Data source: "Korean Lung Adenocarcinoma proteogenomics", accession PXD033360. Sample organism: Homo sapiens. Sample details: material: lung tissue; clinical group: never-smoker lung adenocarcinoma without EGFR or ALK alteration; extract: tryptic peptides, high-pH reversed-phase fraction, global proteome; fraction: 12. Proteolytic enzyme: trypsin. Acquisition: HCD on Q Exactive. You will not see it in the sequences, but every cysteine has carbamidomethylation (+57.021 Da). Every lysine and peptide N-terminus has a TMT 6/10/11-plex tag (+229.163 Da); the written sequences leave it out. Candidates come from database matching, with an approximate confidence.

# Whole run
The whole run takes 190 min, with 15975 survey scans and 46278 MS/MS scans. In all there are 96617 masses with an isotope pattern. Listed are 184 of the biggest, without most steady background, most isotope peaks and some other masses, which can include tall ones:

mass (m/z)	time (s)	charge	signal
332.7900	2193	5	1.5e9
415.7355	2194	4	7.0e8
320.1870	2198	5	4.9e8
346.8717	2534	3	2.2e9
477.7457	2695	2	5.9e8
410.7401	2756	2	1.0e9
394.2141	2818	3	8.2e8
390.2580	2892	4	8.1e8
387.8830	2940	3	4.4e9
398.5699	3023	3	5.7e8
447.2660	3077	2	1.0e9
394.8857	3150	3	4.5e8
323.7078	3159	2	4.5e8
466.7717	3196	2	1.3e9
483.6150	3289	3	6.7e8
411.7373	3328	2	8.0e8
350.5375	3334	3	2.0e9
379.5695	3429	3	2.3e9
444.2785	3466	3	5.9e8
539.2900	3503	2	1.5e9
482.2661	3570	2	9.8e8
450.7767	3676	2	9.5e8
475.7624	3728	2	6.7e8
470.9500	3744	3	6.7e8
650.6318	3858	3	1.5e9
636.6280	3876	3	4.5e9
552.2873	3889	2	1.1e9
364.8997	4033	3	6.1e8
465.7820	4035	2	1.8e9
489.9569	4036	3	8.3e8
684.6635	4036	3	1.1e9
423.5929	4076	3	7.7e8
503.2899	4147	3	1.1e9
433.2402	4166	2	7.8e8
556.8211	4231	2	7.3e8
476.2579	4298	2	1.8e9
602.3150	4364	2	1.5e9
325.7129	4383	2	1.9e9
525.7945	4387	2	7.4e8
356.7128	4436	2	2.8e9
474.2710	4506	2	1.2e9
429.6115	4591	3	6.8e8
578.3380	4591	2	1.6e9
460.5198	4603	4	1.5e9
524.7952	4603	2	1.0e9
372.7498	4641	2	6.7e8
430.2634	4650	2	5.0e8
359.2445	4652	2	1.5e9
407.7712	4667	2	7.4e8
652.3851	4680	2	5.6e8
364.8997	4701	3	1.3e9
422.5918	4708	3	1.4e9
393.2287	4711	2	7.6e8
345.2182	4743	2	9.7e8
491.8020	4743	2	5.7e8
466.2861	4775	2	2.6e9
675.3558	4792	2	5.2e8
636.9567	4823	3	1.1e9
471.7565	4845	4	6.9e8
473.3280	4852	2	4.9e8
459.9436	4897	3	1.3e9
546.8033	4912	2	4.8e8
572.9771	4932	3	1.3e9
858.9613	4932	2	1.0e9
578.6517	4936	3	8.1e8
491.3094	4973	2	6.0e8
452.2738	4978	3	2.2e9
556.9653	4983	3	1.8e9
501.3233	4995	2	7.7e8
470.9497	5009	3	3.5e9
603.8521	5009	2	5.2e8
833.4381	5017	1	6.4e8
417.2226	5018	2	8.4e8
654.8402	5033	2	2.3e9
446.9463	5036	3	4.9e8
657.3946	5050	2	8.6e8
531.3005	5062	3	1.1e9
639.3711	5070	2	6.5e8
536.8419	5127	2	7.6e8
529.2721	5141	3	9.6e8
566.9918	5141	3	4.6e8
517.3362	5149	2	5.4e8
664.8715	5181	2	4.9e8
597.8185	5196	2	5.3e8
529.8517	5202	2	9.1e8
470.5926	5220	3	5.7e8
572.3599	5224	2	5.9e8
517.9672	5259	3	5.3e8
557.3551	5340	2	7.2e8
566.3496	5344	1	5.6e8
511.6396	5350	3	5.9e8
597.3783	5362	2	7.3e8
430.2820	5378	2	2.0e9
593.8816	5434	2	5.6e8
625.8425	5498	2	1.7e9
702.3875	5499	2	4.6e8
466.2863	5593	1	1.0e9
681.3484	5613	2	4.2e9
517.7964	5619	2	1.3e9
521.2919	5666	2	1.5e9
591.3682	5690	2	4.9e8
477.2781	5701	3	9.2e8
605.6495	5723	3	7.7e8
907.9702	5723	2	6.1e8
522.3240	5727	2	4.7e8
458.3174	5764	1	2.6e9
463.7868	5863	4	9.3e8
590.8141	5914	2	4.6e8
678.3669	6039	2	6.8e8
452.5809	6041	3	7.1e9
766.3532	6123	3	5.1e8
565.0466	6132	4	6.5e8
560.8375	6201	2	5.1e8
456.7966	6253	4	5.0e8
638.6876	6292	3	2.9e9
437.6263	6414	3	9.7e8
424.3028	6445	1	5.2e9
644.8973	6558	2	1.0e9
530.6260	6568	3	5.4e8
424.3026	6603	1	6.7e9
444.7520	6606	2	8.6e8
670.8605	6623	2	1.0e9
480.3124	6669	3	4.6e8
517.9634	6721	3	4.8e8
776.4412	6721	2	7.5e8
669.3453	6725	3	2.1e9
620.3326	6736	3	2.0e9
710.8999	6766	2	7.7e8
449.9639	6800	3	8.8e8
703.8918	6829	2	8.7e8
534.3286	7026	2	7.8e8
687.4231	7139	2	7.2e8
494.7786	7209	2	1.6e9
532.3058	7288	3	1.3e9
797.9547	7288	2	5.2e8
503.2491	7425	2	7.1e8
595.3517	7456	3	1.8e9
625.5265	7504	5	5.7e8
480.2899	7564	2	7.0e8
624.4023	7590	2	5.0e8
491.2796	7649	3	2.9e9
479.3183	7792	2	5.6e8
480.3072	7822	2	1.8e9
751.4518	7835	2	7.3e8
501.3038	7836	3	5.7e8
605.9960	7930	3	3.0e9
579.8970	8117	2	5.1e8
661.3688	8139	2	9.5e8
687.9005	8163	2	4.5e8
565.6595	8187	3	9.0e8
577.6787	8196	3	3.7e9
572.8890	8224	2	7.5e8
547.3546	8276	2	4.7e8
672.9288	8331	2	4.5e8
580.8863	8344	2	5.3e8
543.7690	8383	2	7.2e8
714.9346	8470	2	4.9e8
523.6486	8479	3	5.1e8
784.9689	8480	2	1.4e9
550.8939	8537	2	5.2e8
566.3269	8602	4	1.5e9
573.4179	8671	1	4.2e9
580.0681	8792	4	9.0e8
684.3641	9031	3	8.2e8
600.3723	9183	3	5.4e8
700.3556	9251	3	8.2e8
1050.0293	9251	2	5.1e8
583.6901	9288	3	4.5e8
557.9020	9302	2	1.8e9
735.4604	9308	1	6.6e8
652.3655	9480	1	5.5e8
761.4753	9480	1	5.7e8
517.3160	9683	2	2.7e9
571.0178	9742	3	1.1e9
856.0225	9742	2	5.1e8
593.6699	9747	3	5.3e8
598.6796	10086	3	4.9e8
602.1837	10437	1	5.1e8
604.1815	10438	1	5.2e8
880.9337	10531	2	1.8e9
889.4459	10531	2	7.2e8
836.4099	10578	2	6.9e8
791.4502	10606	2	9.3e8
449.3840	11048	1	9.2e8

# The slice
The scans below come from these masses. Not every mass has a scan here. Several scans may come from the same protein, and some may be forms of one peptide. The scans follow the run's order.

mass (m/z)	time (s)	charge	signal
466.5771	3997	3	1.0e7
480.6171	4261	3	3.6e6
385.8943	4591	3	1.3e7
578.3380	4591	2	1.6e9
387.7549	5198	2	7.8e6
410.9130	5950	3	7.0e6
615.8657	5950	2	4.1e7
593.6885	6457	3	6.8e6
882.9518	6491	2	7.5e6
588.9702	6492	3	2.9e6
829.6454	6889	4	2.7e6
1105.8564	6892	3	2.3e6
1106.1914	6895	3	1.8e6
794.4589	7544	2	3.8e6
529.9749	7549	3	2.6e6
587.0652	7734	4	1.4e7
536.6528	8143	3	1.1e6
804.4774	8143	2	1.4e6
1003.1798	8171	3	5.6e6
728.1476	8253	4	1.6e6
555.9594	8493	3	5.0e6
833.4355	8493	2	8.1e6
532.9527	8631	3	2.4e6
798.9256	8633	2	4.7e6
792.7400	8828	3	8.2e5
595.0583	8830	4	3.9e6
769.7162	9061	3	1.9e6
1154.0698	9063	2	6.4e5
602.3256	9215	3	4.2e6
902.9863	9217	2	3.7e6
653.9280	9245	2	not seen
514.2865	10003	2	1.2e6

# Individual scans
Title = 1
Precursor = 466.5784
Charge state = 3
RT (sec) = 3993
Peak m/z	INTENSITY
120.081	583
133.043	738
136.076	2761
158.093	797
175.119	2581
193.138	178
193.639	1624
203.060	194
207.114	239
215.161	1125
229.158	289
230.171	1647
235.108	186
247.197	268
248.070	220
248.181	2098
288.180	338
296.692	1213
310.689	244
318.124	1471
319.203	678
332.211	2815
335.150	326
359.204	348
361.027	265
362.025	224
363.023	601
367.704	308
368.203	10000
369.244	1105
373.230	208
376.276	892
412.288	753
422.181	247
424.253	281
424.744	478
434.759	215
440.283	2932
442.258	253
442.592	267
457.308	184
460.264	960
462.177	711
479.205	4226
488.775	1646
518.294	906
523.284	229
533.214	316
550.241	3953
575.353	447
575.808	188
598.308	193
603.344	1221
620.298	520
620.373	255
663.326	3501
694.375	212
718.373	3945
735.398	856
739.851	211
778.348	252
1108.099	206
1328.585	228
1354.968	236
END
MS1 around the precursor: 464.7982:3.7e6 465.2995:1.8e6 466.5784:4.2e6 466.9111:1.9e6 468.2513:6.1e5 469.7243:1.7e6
Annotated peaks:
mz,ion
175.12,y1 +R
335.15,y2 +C
422.18,y3 +S
479.21,y4 +G
550.24,y5 +A
663.33,y6 +L
778.35,y7 +D
193.64,b1++ +R
457.31,b2 +A
229.16,b2++
620.37,b3 +Y
310.69,b3++
735.40,b4 +D
368.20,b4++
424.74,b5++ +L
460.26,b6++ +A
488.78,b7++ +G
158.09,y1-NH3
318.12,y2-NH3
462.18,y4-NH3
533.21,y5-NH3
440.28,b2-NH3
603.34,b3-NH3
718.37,b4-NH3
523.28,b8-H2O++
207.11,int. AY-CO
235.11,int. AY
248.07,int. SC
133.04,imm. C(cam)
136.08,imm. Y
230.17,intact tag
Ranked matches: {"RAYDLAGSCR": "99%"}
Protein: DNA topoisomerase 2-beta (TOP2B, Q02880)

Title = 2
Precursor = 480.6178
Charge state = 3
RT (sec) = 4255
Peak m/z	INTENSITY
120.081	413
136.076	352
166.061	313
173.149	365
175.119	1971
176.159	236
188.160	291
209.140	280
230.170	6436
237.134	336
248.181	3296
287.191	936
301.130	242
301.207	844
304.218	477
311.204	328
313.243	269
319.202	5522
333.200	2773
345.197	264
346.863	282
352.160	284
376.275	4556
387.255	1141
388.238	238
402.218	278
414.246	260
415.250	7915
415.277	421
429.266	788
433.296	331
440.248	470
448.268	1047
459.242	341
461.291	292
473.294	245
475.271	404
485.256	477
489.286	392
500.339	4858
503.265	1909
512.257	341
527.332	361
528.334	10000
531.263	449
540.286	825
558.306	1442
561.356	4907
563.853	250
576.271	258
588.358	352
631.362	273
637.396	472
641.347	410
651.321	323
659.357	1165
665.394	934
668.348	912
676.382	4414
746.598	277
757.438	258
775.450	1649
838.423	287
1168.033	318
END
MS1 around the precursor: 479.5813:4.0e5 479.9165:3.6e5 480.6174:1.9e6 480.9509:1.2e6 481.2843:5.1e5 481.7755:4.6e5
Annotated peaks:
mz,ion
376.28,y1 +K
561.36,y3 +GQ
676.38,y4 +D
775.45,y5 +V
287.19,b1 +G
415.25,b2 +Q
528.33,b3 +L
665.39,b4 +H
333.20,b4++
440.25,b6++ +VD
659.36,y4-NH3
757.44,y5-H2O
387.26,a2
500.34,a3
637.40,a4
209.14,int. HV-CO
237.13,int. HV
352.16,int. HVD
230.17,intact tag
Ranked matches: {"GQLHVDGQK": "99%"}
Protein: Phosphoribosylformylglycinamidine synthase (PFAS, O15067)

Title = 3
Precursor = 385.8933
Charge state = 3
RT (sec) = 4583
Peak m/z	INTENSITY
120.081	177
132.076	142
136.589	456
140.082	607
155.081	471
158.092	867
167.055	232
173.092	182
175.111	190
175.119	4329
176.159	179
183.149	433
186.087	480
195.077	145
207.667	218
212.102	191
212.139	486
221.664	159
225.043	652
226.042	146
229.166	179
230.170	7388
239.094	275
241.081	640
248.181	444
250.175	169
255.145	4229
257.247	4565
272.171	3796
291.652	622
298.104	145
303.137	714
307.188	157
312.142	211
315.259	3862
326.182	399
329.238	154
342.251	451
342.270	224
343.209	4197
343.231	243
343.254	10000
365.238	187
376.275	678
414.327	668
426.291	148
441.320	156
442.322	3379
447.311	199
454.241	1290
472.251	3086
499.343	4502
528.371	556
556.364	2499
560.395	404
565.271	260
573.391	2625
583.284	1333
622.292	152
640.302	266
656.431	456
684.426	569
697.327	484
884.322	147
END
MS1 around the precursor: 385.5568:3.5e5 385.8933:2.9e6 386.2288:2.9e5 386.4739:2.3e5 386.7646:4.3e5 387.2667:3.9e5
Annotated peaks:
mz,ion
175.12,y1 +R
272.17,y2 +P
136.59,y2++
343.21,y3 +A
472.25,y4 +E
343.25,b1 +I
442.32,b2 +V
499.34,b3 +G
556.36,b4 +G
684.43,b5 +Q
158.09,y1-NH3
255.15,y2-NH3
326.18,y3-NH3
454.24,y4-H2O
583.28,y5-NH3
291.65,y5-H2O++
640.30,y6-NH3
697.33,y7-NH3
315.26,a1
414.33,a2
528.37,a4
656.43,a5
186.09,int. GQ
230.17,intact tag
Ranked matches: {"IVGGQEAPR": "99%"}
Protein: Tryptase beta-2 (TPSB2, P20231) (or a close relative)

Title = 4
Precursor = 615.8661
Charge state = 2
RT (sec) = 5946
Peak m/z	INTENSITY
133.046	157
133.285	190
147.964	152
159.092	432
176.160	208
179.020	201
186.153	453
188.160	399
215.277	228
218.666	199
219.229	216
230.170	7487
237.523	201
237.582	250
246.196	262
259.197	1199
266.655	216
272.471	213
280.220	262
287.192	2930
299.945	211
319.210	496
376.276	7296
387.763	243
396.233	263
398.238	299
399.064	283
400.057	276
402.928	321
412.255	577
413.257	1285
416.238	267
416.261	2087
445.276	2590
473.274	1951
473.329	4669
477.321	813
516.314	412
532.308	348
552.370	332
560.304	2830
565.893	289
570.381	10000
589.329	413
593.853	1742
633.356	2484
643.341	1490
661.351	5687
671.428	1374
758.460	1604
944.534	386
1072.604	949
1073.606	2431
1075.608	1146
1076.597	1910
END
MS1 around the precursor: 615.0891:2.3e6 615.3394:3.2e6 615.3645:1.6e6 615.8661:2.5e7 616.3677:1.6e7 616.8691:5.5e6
Annotated peaks:
mz,ion
376.28,y1 +K
473.33,y2 +P
570.38,y3 +P
671.43,y4 +T
758.46,y5 +S
944.53,y6 +W
287.19,b1 +G
473.27,b2 +W
560.30,b3 +S
661.35,b4 +T
552.37,y3-H2O
643.34,b4-H2O
259.20,a1
445.28,a2
532.31,a3
633.36,a4
159.09,imm. W
230.17,intact tag
Ranked matches: {"GWSTPPK": "99%"}
Protein: Complement factor H-related protein 1 (CFHR1, Q03591) (or a close relative)

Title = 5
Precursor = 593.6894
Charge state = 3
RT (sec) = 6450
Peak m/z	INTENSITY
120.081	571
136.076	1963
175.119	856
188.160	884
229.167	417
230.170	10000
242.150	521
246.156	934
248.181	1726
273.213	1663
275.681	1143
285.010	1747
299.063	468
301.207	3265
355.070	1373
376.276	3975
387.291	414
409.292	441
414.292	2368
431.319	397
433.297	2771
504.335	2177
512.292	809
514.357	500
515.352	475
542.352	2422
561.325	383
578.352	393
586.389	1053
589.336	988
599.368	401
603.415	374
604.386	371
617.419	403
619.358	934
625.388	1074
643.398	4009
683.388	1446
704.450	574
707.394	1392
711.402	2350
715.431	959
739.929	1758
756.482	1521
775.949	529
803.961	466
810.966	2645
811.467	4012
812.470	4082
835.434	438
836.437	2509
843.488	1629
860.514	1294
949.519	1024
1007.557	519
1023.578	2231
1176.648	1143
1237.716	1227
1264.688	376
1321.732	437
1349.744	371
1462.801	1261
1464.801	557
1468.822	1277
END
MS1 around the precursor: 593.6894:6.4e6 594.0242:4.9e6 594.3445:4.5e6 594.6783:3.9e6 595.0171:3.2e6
Annotated peaks:
mz,ion
376.28,y1 +K
603.42,y3 +AR
860.51,y6 +GAE
1023.58,y7 +Y
512.29,y7++
1237.72,y9 +TI
619.36,y9++
683.39,y10++ +Q
739.93,y11++ +L
301.21,b1 +A
414.29,b2 +L
542.35,b3 +Q
643.40,b4 +T
756.48,b5 +I
1176.65,b9
515.35,y2-NH3
586.39,y3-NH3
715.43,y4-NH3
843.49,y6-NH3
625.39,b4-H2O
273.21,a1
514.36,a3
242.15,int. LQ
136.08,imm. Y
230.17,intact tag
Ranked matches: {"ALQTIYGAEARK": "99%"}
Protein: Succinate dehydrogenase [ubiquinone] flavoprotein subunit, mitochondrial (SDHA, P31040)

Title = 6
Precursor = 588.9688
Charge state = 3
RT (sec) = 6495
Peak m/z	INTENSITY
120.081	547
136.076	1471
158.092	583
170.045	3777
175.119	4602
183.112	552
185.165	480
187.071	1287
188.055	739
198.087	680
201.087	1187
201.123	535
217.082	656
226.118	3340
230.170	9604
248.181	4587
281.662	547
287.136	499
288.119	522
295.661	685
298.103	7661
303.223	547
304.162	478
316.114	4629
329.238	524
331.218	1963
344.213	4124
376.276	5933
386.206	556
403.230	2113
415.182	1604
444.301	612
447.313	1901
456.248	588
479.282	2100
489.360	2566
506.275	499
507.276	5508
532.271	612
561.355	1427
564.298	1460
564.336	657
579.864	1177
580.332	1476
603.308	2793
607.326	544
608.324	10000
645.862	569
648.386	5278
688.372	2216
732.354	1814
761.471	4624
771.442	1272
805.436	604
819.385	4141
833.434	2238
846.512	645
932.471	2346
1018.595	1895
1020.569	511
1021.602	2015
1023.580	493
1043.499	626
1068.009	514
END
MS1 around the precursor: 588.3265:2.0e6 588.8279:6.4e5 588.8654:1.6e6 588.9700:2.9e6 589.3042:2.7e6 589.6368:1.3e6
Annotated peaks:
mz,ion
175.12,y1 +R
304.16,y2 +E
403.23,y3 +V
532.27,y4 +E
603.31,y5 +A
732.35,y6 +E
819.39,y7 +S
932.47,y8 +L
344.21,b1 +N
507.28,b2 +Y
608.32,b3 +T
833.43,b5 +PQ
158.09,y1-NH3
287.14,y2-NH3
386.21,y3-NH3
1043.50,y9-NH3
479.28,a2
580.33,a3
805.44,a5
288.12,int. SEA
136.08,imm. Y
230.17,intact tag
Ranked matches: {"NYTPQLSEAEVER": "99%"}
Protein: Neutrophil collagenase (MMP8, P22894)

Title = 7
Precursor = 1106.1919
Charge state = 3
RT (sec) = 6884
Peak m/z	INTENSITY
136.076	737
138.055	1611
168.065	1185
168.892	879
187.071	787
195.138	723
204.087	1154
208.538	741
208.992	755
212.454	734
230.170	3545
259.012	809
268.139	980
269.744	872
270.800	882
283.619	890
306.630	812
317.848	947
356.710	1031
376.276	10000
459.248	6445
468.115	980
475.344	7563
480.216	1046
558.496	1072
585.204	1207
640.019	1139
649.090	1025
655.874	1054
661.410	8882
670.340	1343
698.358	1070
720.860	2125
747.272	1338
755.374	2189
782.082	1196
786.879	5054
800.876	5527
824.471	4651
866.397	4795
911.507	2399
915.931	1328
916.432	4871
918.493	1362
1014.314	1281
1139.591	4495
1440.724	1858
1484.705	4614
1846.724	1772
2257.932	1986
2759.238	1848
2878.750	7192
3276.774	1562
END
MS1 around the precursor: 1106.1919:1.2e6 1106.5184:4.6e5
Annotated peaks:
mz,ion
376.28,y1 +K
475.34,y2 +V
661.41,y4 +GE
824.47,y5 +Y
911.51,y6 +S
1139.59,y9 +GGN
1484.71,y12 +SEE
459.25,b6++
670.34,b10++
1440.72,b11 +T
720.86,b11++
800.88,b12++ +C
866.40,b13++ +M
915.93,b14++ +V
187.07,int. EG
136.08,imm. Y
230.17,intact tag
916.43,b14++ 13C
Ranked matches: {"SVTREDTGTYTCMVSEEGGNSYGEVK via the M+2 peak": "90%"}
Protein: Junctional adhesion molecule A (F11R, Q9Y624)

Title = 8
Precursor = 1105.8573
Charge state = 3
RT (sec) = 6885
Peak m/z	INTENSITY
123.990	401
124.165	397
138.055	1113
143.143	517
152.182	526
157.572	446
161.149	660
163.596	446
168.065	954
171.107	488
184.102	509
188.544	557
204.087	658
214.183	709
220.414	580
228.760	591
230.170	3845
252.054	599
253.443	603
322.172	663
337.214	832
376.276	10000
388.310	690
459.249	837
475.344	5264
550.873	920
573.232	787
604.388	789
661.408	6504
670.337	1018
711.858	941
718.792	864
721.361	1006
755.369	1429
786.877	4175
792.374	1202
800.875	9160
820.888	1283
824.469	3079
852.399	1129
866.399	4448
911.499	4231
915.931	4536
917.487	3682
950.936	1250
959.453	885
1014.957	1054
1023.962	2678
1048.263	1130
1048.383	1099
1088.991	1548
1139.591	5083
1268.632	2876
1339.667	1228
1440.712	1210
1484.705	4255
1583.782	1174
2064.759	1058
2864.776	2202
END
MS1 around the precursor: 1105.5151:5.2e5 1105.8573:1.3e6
Annotated peaks:
mz,ion
376.28,y1 +K
475.34,y2 +V
604.39,y3 +E
661.41,y4 +G
824.47,y5 +Y
911.50,y6 +S
1139.59,y9 +GGN
1268.63,y10 +E
1484.71,y12 +SE
1583.78,y13 +V
337.21,b4++
917.49,b6 +ED
459.25,b6++
1339.67,b10
670.34,b10++
1440.71,b11 +T
800.88,b12++ +C
866.40,b13++ +M
915.93,b14++ +V
959.45,b15++ +S
1023.96,b16++ +E
711.86,b11-H2O++
792.37,b12-NH3++
950.94,b15-NH3++
1014.96,b16-H2O++
230.17,intact tag
Ranked matches: {"SVTREDTGTYTCMVSEEGGNSYGEVK via the M+1 peak": "99%"}
Protein: Junctional adhesion molecule A (F11R, Q9Y624)

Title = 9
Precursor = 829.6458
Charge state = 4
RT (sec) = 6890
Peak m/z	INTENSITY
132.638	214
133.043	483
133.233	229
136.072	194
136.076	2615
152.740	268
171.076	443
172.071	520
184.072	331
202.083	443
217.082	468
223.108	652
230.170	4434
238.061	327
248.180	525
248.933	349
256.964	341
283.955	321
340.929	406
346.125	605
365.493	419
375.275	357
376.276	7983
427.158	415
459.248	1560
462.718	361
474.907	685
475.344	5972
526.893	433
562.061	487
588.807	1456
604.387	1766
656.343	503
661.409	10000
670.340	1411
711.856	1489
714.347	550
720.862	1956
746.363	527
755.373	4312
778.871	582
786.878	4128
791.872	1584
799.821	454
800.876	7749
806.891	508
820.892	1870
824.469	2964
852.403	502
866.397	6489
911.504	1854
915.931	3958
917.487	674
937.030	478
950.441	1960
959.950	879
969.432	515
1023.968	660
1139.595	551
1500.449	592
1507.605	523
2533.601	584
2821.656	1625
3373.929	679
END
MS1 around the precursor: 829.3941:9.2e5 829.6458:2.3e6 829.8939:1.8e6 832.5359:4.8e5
Annotated peaks:
mz,ion
376.28,y1 +K
475.34,y2 +V
604.39,y3 +E
661.41,y4 +G
824.47,y5 +Y
911.50,y6 +S
1139.60,y9 +GGN
917.49,b6
459.25,b6++
588.81,b9++ +TGT
670.34,b10++ +Y
720.86,b11++ +T
800.88,b12++ +C
866.40,b13++ +M
915.93,b14++ +V
1023.97,b16++ +SE
711.86,b11-H2O++
791.87,b12-H2O++
950.44,b15-H2O++
172.07,int. GN
184.07,int. NS-H2O
202.08,int. NS
217.08,int. DT
346.13,int. EDT
133.04,imm. C(cam)
136.08,imm. Y
230.17,intact tag
Ranked matches: {"SVTREDTGTYTCMVSEEGGNSYGEVK via the M+1 peak": "99%"}
Protein: Junctional adhesion molecule A (F11R, Q9Y624)

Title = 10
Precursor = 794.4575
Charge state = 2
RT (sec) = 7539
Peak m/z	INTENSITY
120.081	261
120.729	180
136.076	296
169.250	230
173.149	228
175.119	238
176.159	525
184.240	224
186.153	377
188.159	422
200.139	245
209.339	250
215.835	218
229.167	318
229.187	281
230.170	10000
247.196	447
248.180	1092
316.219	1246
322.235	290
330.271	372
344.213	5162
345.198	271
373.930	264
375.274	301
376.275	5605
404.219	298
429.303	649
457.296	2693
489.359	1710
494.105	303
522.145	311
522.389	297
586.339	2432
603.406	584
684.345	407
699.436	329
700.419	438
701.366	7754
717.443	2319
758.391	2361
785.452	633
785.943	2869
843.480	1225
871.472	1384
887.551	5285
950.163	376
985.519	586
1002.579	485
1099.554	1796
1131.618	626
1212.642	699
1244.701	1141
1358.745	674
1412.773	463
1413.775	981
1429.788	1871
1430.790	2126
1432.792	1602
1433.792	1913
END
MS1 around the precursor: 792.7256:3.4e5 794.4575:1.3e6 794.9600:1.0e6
Annotated peaks:
mz,ion
376.28,y1 +K
489.36,y2 +L
603.41,y3 +N
717.44,y4 +N
887.55,y6 +GI
1002.58,y7 +D
1131.62,y8 +E
1244.70,y9 +L
344.21,b1 +N
457.30,b2 +L
586.34,b3 +E
701.37,b4 +D
758.39,b5 +G
871.47,b6 +I
985.52,b7 +N
1099.55,b8 +N
1212.64,b9 +L
699.44,y4-H2O
700.42,y4-NH3
684.35,b4-NH3
316.22,a1
429.30,a2
843.48,a6
785.45,precursor-H2O++
785.94,precursor-NH3++
230.17,intact tag
Ranked matches: {"NLEDGINNLK": "99%"}
Protein: Nesprin-2 (SYNE2, Q8WXH0)

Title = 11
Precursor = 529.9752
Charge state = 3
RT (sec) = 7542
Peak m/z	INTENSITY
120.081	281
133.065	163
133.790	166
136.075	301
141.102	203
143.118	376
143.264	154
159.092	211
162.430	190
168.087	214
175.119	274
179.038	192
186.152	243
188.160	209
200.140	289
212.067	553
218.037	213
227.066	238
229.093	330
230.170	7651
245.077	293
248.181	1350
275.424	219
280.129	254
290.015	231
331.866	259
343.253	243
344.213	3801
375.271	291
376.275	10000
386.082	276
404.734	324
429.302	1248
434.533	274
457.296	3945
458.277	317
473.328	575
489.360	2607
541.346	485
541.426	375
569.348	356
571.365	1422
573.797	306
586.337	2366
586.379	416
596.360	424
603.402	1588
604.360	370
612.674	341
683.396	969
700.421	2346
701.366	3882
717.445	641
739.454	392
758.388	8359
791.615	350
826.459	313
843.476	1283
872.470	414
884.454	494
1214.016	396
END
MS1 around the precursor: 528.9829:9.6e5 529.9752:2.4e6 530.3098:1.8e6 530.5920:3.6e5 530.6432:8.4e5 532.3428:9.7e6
The same neutral mass as scan 10, at another charge and at about the same time. Recurring here: scan 10's b2, b3, b4, b5, y1, y2, y3 and y4.
Annotated peaks:
mz,ion
376.28,y1 +K
489.36,y2 +L
603.40,y3 +N
717.45,y4 +N
344.21,b1 +N
457.30,b2 +L
586.34,b3 +E
701.37,b4 +D
758.39,b5 +G
586.38,y3-NH3
700.42,y4-NH3
429.30,a2
227.07,int. ED-H2O
229.09,int. NN
245.08,int. ED
230.17,intact tag
Ranked matches: {"NLEDGINNLK": "99%"}
Protein: Nesprin-2 (SYNE2, Q8WXH0)

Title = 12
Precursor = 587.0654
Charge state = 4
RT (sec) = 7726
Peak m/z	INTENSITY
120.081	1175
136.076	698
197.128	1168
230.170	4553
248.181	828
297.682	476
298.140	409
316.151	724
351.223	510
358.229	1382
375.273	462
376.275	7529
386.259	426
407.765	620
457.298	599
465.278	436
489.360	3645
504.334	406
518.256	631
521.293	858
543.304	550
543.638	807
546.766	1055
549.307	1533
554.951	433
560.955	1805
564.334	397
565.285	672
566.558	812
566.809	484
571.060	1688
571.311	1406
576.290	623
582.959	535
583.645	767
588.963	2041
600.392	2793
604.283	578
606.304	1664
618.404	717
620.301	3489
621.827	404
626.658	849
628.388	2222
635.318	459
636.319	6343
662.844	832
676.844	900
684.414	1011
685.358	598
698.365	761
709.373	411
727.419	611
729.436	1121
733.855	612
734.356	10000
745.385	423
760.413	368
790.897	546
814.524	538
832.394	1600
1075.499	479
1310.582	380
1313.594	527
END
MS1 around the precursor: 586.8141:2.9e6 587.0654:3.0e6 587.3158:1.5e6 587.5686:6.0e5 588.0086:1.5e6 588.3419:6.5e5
Annotated peaks:
mz,ion
376.28,y1 +K
489.36,y2 +L
618.40,y3 +E
358.23,b1 +Q
521.29,b2 +Y
636.32,b3 +D
518.26,b7++
546.77,b8++ +G
620.30,b9++ +F
676.84,b10++ +I
734.36,b11++ +D
790.90,b12++ +L
600.39,y3-H2O
814.52,y5-CH4SO
1075.50,b8-NH3
571.06,precursor-CH4SO++++
120.08,imm. F
136.08,imm. Y
230.17,intact tag
571.31,precursor-CH4SO++++ 13C
Ranked matches: {"QYDAGRDGFIDLM[Oxidation]ELK": "90%"}
Protein: EF-hand domain-containing protein D2 (EFHD2, Q96C19) (or a close relative)

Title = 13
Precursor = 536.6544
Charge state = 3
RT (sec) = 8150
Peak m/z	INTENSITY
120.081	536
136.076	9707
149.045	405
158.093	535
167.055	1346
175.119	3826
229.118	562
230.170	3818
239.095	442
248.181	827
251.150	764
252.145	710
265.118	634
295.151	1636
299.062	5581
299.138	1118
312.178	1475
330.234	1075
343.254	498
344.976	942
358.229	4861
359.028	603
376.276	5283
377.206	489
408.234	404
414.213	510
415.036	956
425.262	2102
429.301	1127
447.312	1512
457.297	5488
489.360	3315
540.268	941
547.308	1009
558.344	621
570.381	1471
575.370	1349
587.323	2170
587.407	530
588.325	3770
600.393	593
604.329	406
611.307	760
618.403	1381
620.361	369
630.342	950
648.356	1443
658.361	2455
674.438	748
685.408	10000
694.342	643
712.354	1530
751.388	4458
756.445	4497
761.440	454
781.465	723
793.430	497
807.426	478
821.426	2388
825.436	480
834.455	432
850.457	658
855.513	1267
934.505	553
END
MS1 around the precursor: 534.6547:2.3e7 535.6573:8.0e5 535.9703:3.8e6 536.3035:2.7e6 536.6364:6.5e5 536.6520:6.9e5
Annotated peaks:
mz,ion
376.28,y1 +K
447.31,y2 +A
575.37,y3 +Q
674.44,y4 +V
587.32,b3 +EID
658.36,b4 +A
821.43,b5 +Y
934.51,b6 +I
429.30,y2-H2O
558.34,y3-NH3
793.43,a5
136.08,imm. Y
230.17,intact tag
Ranked matches: {"EIDAYIVQAK": "90%"}
Protein: Receptor expression-enhancing protein 4 (REEP4, Q9H6H4)

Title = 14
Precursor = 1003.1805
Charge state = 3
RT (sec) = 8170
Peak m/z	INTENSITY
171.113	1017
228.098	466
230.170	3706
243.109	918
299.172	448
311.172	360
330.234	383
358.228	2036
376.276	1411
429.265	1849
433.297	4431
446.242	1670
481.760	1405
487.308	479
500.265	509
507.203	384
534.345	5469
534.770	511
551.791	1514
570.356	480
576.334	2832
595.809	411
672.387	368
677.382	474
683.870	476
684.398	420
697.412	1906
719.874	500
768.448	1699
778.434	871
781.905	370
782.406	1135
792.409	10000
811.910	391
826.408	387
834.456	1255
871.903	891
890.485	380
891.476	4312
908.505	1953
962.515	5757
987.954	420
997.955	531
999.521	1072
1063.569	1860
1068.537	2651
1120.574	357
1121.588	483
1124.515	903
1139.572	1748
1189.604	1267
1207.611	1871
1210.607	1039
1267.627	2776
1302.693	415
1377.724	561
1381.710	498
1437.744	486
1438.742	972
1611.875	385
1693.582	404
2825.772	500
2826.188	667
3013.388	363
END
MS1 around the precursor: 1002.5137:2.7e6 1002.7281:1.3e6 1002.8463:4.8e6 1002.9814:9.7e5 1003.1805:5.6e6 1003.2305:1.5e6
Annotated peaks: none
Ranked matches: unidentified

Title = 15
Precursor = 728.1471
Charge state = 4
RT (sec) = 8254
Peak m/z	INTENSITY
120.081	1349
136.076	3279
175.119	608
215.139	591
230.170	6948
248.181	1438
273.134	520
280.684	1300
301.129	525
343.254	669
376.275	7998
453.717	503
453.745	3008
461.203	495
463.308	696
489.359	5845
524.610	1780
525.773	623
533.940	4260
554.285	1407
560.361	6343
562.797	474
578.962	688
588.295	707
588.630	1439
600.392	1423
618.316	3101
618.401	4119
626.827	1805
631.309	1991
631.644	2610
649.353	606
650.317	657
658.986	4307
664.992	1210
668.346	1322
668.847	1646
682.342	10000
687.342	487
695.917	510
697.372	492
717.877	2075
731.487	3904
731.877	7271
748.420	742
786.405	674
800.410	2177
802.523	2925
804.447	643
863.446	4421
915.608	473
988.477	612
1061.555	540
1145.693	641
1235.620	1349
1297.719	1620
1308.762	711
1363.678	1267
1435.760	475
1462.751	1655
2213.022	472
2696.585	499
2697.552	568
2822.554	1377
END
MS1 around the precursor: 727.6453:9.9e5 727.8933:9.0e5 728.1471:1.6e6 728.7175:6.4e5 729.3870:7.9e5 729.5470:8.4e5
Annotated peaks:
mz,ion
376.28,y1 +K
489.36,y2 +L
618.40,y3 +E
731.49,y4 +L
802.52,y5 +A
915.61,y6 +L
1145.69,y8 +ET
1308.76,y9 +Y
343.25,b1 +L
453.75,b5++
525.77,b7++ +GS
554.29,b8++ +G
1235.62,b9 +Q
618.32,b9++
1363.68,b10 +Q
682.34,b10++
1462.75,b11 +V
731.88,b11++
800.41,b12++ +H
533.94,b12+++
588.30,b13+++ +Y
631.31,b14+++ +E
664.99,b15+++ +T
600.39,y3-H2O
988.48,b15-NH3++
215.14,int. TL
273.13,int. HY-CO
301.13,int. HY
136.08,imm. Y
230.17,intact tag
588.63,b13+++ 13C
631.64,b14+++ 13C
Ranked matches: {"LYREDGSGQQVHYETLALELK via the M+2 peak": "99%"}
Protein: Nesprin-2 (SYNE2, Q8WXH0)

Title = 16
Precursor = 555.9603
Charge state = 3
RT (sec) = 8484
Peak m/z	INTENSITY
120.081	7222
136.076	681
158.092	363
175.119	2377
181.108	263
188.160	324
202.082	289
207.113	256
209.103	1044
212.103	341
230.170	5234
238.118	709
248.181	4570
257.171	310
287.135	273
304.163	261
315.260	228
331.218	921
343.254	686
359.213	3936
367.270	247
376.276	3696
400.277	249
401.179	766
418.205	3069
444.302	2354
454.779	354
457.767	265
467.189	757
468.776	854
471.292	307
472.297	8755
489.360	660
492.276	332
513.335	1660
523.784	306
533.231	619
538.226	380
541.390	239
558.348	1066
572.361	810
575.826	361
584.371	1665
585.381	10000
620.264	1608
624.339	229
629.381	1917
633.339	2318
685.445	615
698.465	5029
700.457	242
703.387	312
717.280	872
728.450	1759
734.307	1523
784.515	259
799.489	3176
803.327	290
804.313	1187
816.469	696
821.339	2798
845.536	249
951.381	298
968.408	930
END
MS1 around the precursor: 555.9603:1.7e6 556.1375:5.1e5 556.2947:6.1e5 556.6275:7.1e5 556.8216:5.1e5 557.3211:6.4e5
Annotated peaks:
mz,ion
175.12,y1 +R
304.16,y2 +E
418.21,y3 +N
533.23,y4 +D
620.26,y5 +S
734.31,y6 +N
821.34,y7 +S
968.41,y8 +F
359.21,b1 +E
472.30,b2 +L
585.38,b3 +I
698.47,b4 +L
845.54,b5 +F
158.09,y1-NH3
287.14,y2-NH3
401.18,y3-NH3
717.28,y6-NH3
803.33,y7-H2O
804.31,y7-NH3
951.38,y8-NH3
331.22,a1
444.30,a2
202.08,int. SN
120.08,imm. F
230.17,intact tag
Ranked matches: {"ELILFSNSDNER": "99%"}
Protein: DNA topoisomerase 2-beta (TOP2B, Q02880) (or a close relative)

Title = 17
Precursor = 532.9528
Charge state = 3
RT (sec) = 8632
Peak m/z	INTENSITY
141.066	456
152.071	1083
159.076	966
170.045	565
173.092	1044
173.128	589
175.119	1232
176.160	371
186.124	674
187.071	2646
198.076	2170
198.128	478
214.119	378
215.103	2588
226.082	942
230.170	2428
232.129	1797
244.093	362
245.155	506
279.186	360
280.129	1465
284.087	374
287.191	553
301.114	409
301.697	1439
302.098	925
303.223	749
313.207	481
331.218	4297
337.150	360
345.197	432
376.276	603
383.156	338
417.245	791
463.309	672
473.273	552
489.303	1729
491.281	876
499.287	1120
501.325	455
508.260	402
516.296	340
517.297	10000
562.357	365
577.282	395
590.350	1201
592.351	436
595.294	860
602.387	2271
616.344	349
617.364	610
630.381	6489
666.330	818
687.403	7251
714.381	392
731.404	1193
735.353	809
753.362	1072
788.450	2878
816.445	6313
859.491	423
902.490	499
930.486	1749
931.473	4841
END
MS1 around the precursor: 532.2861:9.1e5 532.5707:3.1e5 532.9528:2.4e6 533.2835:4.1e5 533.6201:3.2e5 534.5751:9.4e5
Annotated peaks:
mz,ion
175.12,y1 +R
417.25,y3 +LE
617.36,y5 +SL
731.40,y6 +N
345.20,b1 +D
508.26,b2 +Y
595.29,b3 +S
666.33,b4 +A
753.36,b5 +S
714.38,y6-NH3
577.28,b3-H2O
735.35,b5-H2O
230.17,intact tag
Ranked matches: {"DYSASINSLLER": "90%"}
Protein: Nesprin-2 (SYNE2, Q8WXH0)

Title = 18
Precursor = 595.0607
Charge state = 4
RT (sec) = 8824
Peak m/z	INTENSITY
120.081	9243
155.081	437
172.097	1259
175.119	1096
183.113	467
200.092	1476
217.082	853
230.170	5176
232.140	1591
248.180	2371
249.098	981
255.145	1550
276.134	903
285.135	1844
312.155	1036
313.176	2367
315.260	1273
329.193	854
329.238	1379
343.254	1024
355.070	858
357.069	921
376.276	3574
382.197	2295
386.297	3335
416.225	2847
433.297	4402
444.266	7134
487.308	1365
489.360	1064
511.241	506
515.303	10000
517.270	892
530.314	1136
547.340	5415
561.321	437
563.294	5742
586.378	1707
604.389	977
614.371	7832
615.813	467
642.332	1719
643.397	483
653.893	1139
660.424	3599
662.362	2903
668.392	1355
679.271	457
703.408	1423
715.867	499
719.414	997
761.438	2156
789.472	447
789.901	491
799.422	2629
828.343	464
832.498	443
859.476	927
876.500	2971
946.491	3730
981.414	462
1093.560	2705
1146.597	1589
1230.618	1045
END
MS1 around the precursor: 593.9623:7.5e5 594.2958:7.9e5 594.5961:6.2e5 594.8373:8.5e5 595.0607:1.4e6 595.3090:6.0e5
Annotated peaks:
mz,ion
175.12,y1 +R
329.19,y3 +GP
416.23,y4 +S
563.29,y5 +F
662.36,y6 +V
799.42,y7 +H
946.49,y8 +F
1093.56,y9 +F
1230.62,y10 +H
615.81,y10++
329.24,b1 +V
444.27,b2 +D
515.30,b3 +A
614.37,b4 +V
761.44,b5 +F
1146.60,b8 +QQE
642.33,b9++ +H
715.87,b10++ +F
255.15,y2-NH3
487.31,a3
586.38,a4
155.08,int. GP
276.13,int. FQ
285.14,int. HF
120.08,imm. F
230.17,intact tag
Ranked matches: {"VDAVFQQEHFFHVFSGPR via the M+1 peak": "99%"}
Protein: Neutrophil collagenase (MMP8, P22894)

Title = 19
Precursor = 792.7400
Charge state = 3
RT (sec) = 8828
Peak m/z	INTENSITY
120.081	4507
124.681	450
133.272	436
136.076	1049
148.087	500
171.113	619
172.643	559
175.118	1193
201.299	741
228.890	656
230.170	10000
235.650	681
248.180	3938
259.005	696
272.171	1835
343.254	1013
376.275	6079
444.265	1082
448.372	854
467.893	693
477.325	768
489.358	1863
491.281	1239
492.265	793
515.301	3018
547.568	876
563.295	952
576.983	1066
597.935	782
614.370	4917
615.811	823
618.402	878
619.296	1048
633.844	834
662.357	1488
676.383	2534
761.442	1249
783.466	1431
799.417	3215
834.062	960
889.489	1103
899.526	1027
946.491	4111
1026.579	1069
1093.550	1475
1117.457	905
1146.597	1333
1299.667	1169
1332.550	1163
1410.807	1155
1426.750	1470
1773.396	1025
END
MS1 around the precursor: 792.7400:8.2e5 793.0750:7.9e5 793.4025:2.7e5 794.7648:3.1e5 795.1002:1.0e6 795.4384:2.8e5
Annotated peaks:
mz,ion
175.12,y1 +R
272.17,y2 +P
563.30,y5 +FSG
662.36,y6 +V
799.42,y7 +H
946.49,y8 +F
1093.55,y9 +F
615.81,y10++ +H
444.27,b2 +VD
515.30,b3 +A
614.37,b4 +V
761.44,b5 +F
889.49,b6 +Q
1146.60,b8 +QE
120.08,imm. F
230.17,intact tag
Ranked matches: {"VDAVFQQEHFFHVFSGPR": "99%"}
Protein: Neutrophil collagenase (MMP8, P22894)

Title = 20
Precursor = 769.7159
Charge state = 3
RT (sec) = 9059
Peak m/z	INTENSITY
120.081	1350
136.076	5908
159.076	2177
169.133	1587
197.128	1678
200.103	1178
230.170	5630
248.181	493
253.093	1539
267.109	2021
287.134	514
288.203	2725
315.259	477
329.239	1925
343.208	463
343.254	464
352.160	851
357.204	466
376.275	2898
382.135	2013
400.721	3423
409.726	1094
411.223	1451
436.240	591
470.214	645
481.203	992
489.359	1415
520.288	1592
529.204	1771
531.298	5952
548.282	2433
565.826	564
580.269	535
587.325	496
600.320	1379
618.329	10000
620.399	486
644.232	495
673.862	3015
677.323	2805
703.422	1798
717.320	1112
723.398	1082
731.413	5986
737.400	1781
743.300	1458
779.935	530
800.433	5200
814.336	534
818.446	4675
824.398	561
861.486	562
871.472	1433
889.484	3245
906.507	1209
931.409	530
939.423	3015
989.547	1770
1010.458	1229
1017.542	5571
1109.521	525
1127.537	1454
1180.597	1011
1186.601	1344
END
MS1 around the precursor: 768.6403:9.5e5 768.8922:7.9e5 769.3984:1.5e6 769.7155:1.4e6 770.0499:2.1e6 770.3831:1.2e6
Annotated peaks:
mz,ion
717.32,y6
931.41,y8 +VD
1127.54,y10 +PV
329.24,b1 +V
531.30,b3 +SD
618.33,b4 +S
731.41,b5 +I
818.45,b6 +S
889.48,b7 +A
1017.54,b8 +Q
1180.60,b9 +Y
814.34,y7-H2O
1109.52,y10-H2O
600.32,b4-H2O
800.43,b6-H2O
871.47,b7-H2O
703.42,a5
861.49,a7
989.55,a8
159.08,int. SA
169.13,int. PV-CO
197.13,int. PV
200.10,int. AQ
253.09,int. DH
267.11,int. HE
287.13,int. SAQ
352.16,int. VDH
382.14,int. DHE
411.22,int. PVVD
481.20,int. VDHE
529.20,int. DHEF
548.28,int. PVVDH
677.32,int. PVVDHE
120.08,imm. F
136.08,imm. Y
230.17,intact tag
Ranked matches: {"VSDSISAQYPVVDHEFDAV": "99%"}
Protein: Succinate dehydrogenase [ubiquinone] flavoprotein subunit, mitochondrial (SDHA, P31040)

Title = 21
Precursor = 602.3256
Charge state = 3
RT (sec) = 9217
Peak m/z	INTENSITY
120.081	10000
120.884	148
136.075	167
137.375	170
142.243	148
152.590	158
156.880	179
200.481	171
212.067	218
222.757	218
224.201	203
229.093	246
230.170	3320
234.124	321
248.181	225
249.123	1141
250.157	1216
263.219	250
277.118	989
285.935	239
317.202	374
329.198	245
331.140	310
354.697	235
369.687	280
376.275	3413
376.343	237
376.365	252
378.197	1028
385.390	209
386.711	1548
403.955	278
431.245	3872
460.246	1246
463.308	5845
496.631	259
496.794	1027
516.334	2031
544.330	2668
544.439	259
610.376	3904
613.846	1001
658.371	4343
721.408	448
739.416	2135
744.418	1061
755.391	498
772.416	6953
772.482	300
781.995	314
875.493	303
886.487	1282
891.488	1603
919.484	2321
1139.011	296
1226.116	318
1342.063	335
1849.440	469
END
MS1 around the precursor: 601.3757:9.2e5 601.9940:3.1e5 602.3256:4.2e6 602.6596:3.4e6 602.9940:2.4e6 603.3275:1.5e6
Annotated peaks:
mz,ion
376.28,y1 +K
463.31,y2 +S
610.38,y3 +F
739.42,y4 +E
886.49,y5 +F
317.20,b1 +S
431.25,b2 +N
544.33,b3 +I
658.37,b4 +N
772.42,b5 +N
919.48,b6 +F
721.41,y4-H2O
755.39,b5-NH3
516.33,a3
744.42,a5
891.49,a6
229.09,int. NN
249.12,int. FE-CO
277.12,int. FE
120.08,imm. F
230.17,intact tag
Ranked matches: {"SNINNFFEFSK": "99%"}
Protein: Nesprin-2 (SYNE2, Q8WXH0)

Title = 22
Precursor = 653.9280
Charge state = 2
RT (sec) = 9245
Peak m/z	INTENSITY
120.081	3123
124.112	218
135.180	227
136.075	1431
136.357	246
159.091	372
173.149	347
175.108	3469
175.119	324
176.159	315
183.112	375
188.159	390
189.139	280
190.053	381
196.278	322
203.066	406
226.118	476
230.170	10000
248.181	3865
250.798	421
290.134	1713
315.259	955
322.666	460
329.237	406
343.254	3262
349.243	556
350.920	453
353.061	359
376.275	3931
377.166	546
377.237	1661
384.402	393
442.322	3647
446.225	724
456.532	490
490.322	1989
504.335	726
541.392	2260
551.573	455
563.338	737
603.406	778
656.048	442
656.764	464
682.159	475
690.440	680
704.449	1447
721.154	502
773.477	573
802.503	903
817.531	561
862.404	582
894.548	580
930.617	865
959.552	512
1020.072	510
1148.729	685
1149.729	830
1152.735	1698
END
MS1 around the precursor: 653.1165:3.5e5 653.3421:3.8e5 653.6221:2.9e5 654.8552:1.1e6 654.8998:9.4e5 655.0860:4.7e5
Annotated peaks:
mz,ion
376.28,y1 +K
504.34,y2 +Q
704.45,y4 +SL
817.53,y5 +L
930.62,y6 +L
377.24,b1 +F
490.32,b2 +L
603.41,b3 +L
690.44,b4 +S
349.24,a1
120.08,imm. F
230.17,intact tag
Ranked matches: {"FLLSLQK": "98%"}
Protein: Histone-lysine N-methyltransferase SETD2 (SETD2, Q9BYW2)

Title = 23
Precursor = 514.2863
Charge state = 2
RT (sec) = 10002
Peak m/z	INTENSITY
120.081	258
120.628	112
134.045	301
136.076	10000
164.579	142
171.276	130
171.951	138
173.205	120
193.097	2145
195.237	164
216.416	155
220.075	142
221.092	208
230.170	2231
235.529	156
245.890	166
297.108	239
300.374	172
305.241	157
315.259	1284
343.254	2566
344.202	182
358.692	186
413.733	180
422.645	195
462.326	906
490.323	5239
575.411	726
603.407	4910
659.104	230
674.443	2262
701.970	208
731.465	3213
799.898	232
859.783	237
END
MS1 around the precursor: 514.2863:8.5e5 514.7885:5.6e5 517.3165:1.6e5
Annotated peaks:
mz,ion
134.05,y1 +D
297.11,y2 +Y
343.25,b1 +L
490.32,b2 +F
603.41,b3 +L
674.44,b4 +A
731.47,b5 +G
315.26,a1
462.33,a2
575.41,a3
193.10,int. GY-CO
221.09,int. GY
120.08,imm. F
136.08,imm. Y
230.17,intact tag
Ranked matches: {"LFLAGYD": "98%"}
Protein: Vacuolar protein sorting-associated protein 26A (VPS26A, O75436)

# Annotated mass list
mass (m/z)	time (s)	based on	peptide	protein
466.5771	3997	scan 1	RAYDLAGSCR	TOP2B
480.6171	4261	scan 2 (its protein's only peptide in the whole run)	GQLHVDGQK	PFAS (rests on one peptide)
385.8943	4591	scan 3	IVGGQEAPR	TPSB2 (or a close relative)
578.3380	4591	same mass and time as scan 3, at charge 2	IVGGQEAPR	TPSB2 (or a close relative)
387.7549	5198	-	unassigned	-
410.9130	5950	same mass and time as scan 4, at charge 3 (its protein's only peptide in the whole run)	GWSTPPK	CFHR1 (or a close relative) (rests on one peptide)
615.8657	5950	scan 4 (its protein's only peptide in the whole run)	GWSTPPK	CFHR1 (or a close relative) (rests on one peptide)
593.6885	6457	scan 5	ALQTIYGAEARK	SDHA
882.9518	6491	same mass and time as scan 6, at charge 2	NYTPQLSEAEVER	MMP8
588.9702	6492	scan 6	NYTPQLSEAEVER	MMP8
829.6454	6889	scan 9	SVTREDTGTYTCMVSEEGGNSYGEVK via the M+1 peak	F11R
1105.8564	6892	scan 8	SVTREDTGTYTCMVSEEGGNSYGEVK via the M+1 peak	F11R
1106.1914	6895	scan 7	SVTREDTGTYTCMVSEEGGNSYGEVK via the M+2 peak	F11R
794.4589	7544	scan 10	NLEDGINNLK	SYNE2
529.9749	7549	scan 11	NLEDGINNLK	SYNE2
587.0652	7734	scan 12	QYDAGRDGFIDLM[Oxidation]ELK	EFHD2 (or a close relative)
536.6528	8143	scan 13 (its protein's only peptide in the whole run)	EIDAYIVQAK	REEP4 (rests on one peptide)
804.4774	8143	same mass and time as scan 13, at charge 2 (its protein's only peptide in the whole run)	EIDAYIVQAK	REEP4 (rests on one peptide)
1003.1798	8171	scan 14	unassigned	-
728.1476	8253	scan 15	LYREDGSGQQVHYETLALELK via the M+2 peak	SYNE2
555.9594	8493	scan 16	ELILFSNSDNER	TOP2B (or a close relative)
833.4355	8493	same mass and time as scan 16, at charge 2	ELILFSNSDNER	TOP2B (or a close relative)
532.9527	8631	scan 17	DYSASINSLLER	SYNE2
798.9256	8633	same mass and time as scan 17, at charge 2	DYSASINSLLER	SYNE2
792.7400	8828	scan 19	VDAVFQQEHFFHVFSGPR	MMP8
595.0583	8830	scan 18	VDAVFQQEHFFHVFSGPR via the M+1 peak	MMP8
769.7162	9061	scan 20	VSDSISAQYPVVDHEFDAV	SDHA
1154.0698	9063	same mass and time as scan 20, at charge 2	VSDSISAQYPVVDHEFDAV	SDHA
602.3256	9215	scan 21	SNINNFFEFSK	SYNE2
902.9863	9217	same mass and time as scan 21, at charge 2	SNINNFFEFSK	SYNE2
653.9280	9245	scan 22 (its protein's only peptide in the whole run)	FLLSLQK	SETD2 (rests on one peptide)
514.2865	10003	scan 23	LFLAGYD	VPS26A

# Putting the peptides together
- Scans 1 and 16: 2 peptides of DNA topoisomerase 2-beta (TOP2B, Q02880). These scans cover residues 263-272 and 723-734 of its 1626 residues. 1 of the peptides could also come from a close relative.
- Scans 5 and 20: 2 peptides of Succinate dehydrogenase [ubiquinone] flavoprotein subunit, mitochondrial (SDHA, P31040). These scans cover residues 47-65 and 575-586 of its 664 residues.
- Scans 6, 18 and 19: 2 peptides of Neutrophil collagenase (MMP8, P22894). These scans cover residues 119-131 and 424-441 of its 467 residues.
- Scans 10, 11, 15, 17 and 21: 4 peptides of Nesprin-2 (SYNE2, Q8WXH0). These scans cover residues 1107-1118, 2701-2710, 4556-4576 and 4986-4996 of its 6885 residues.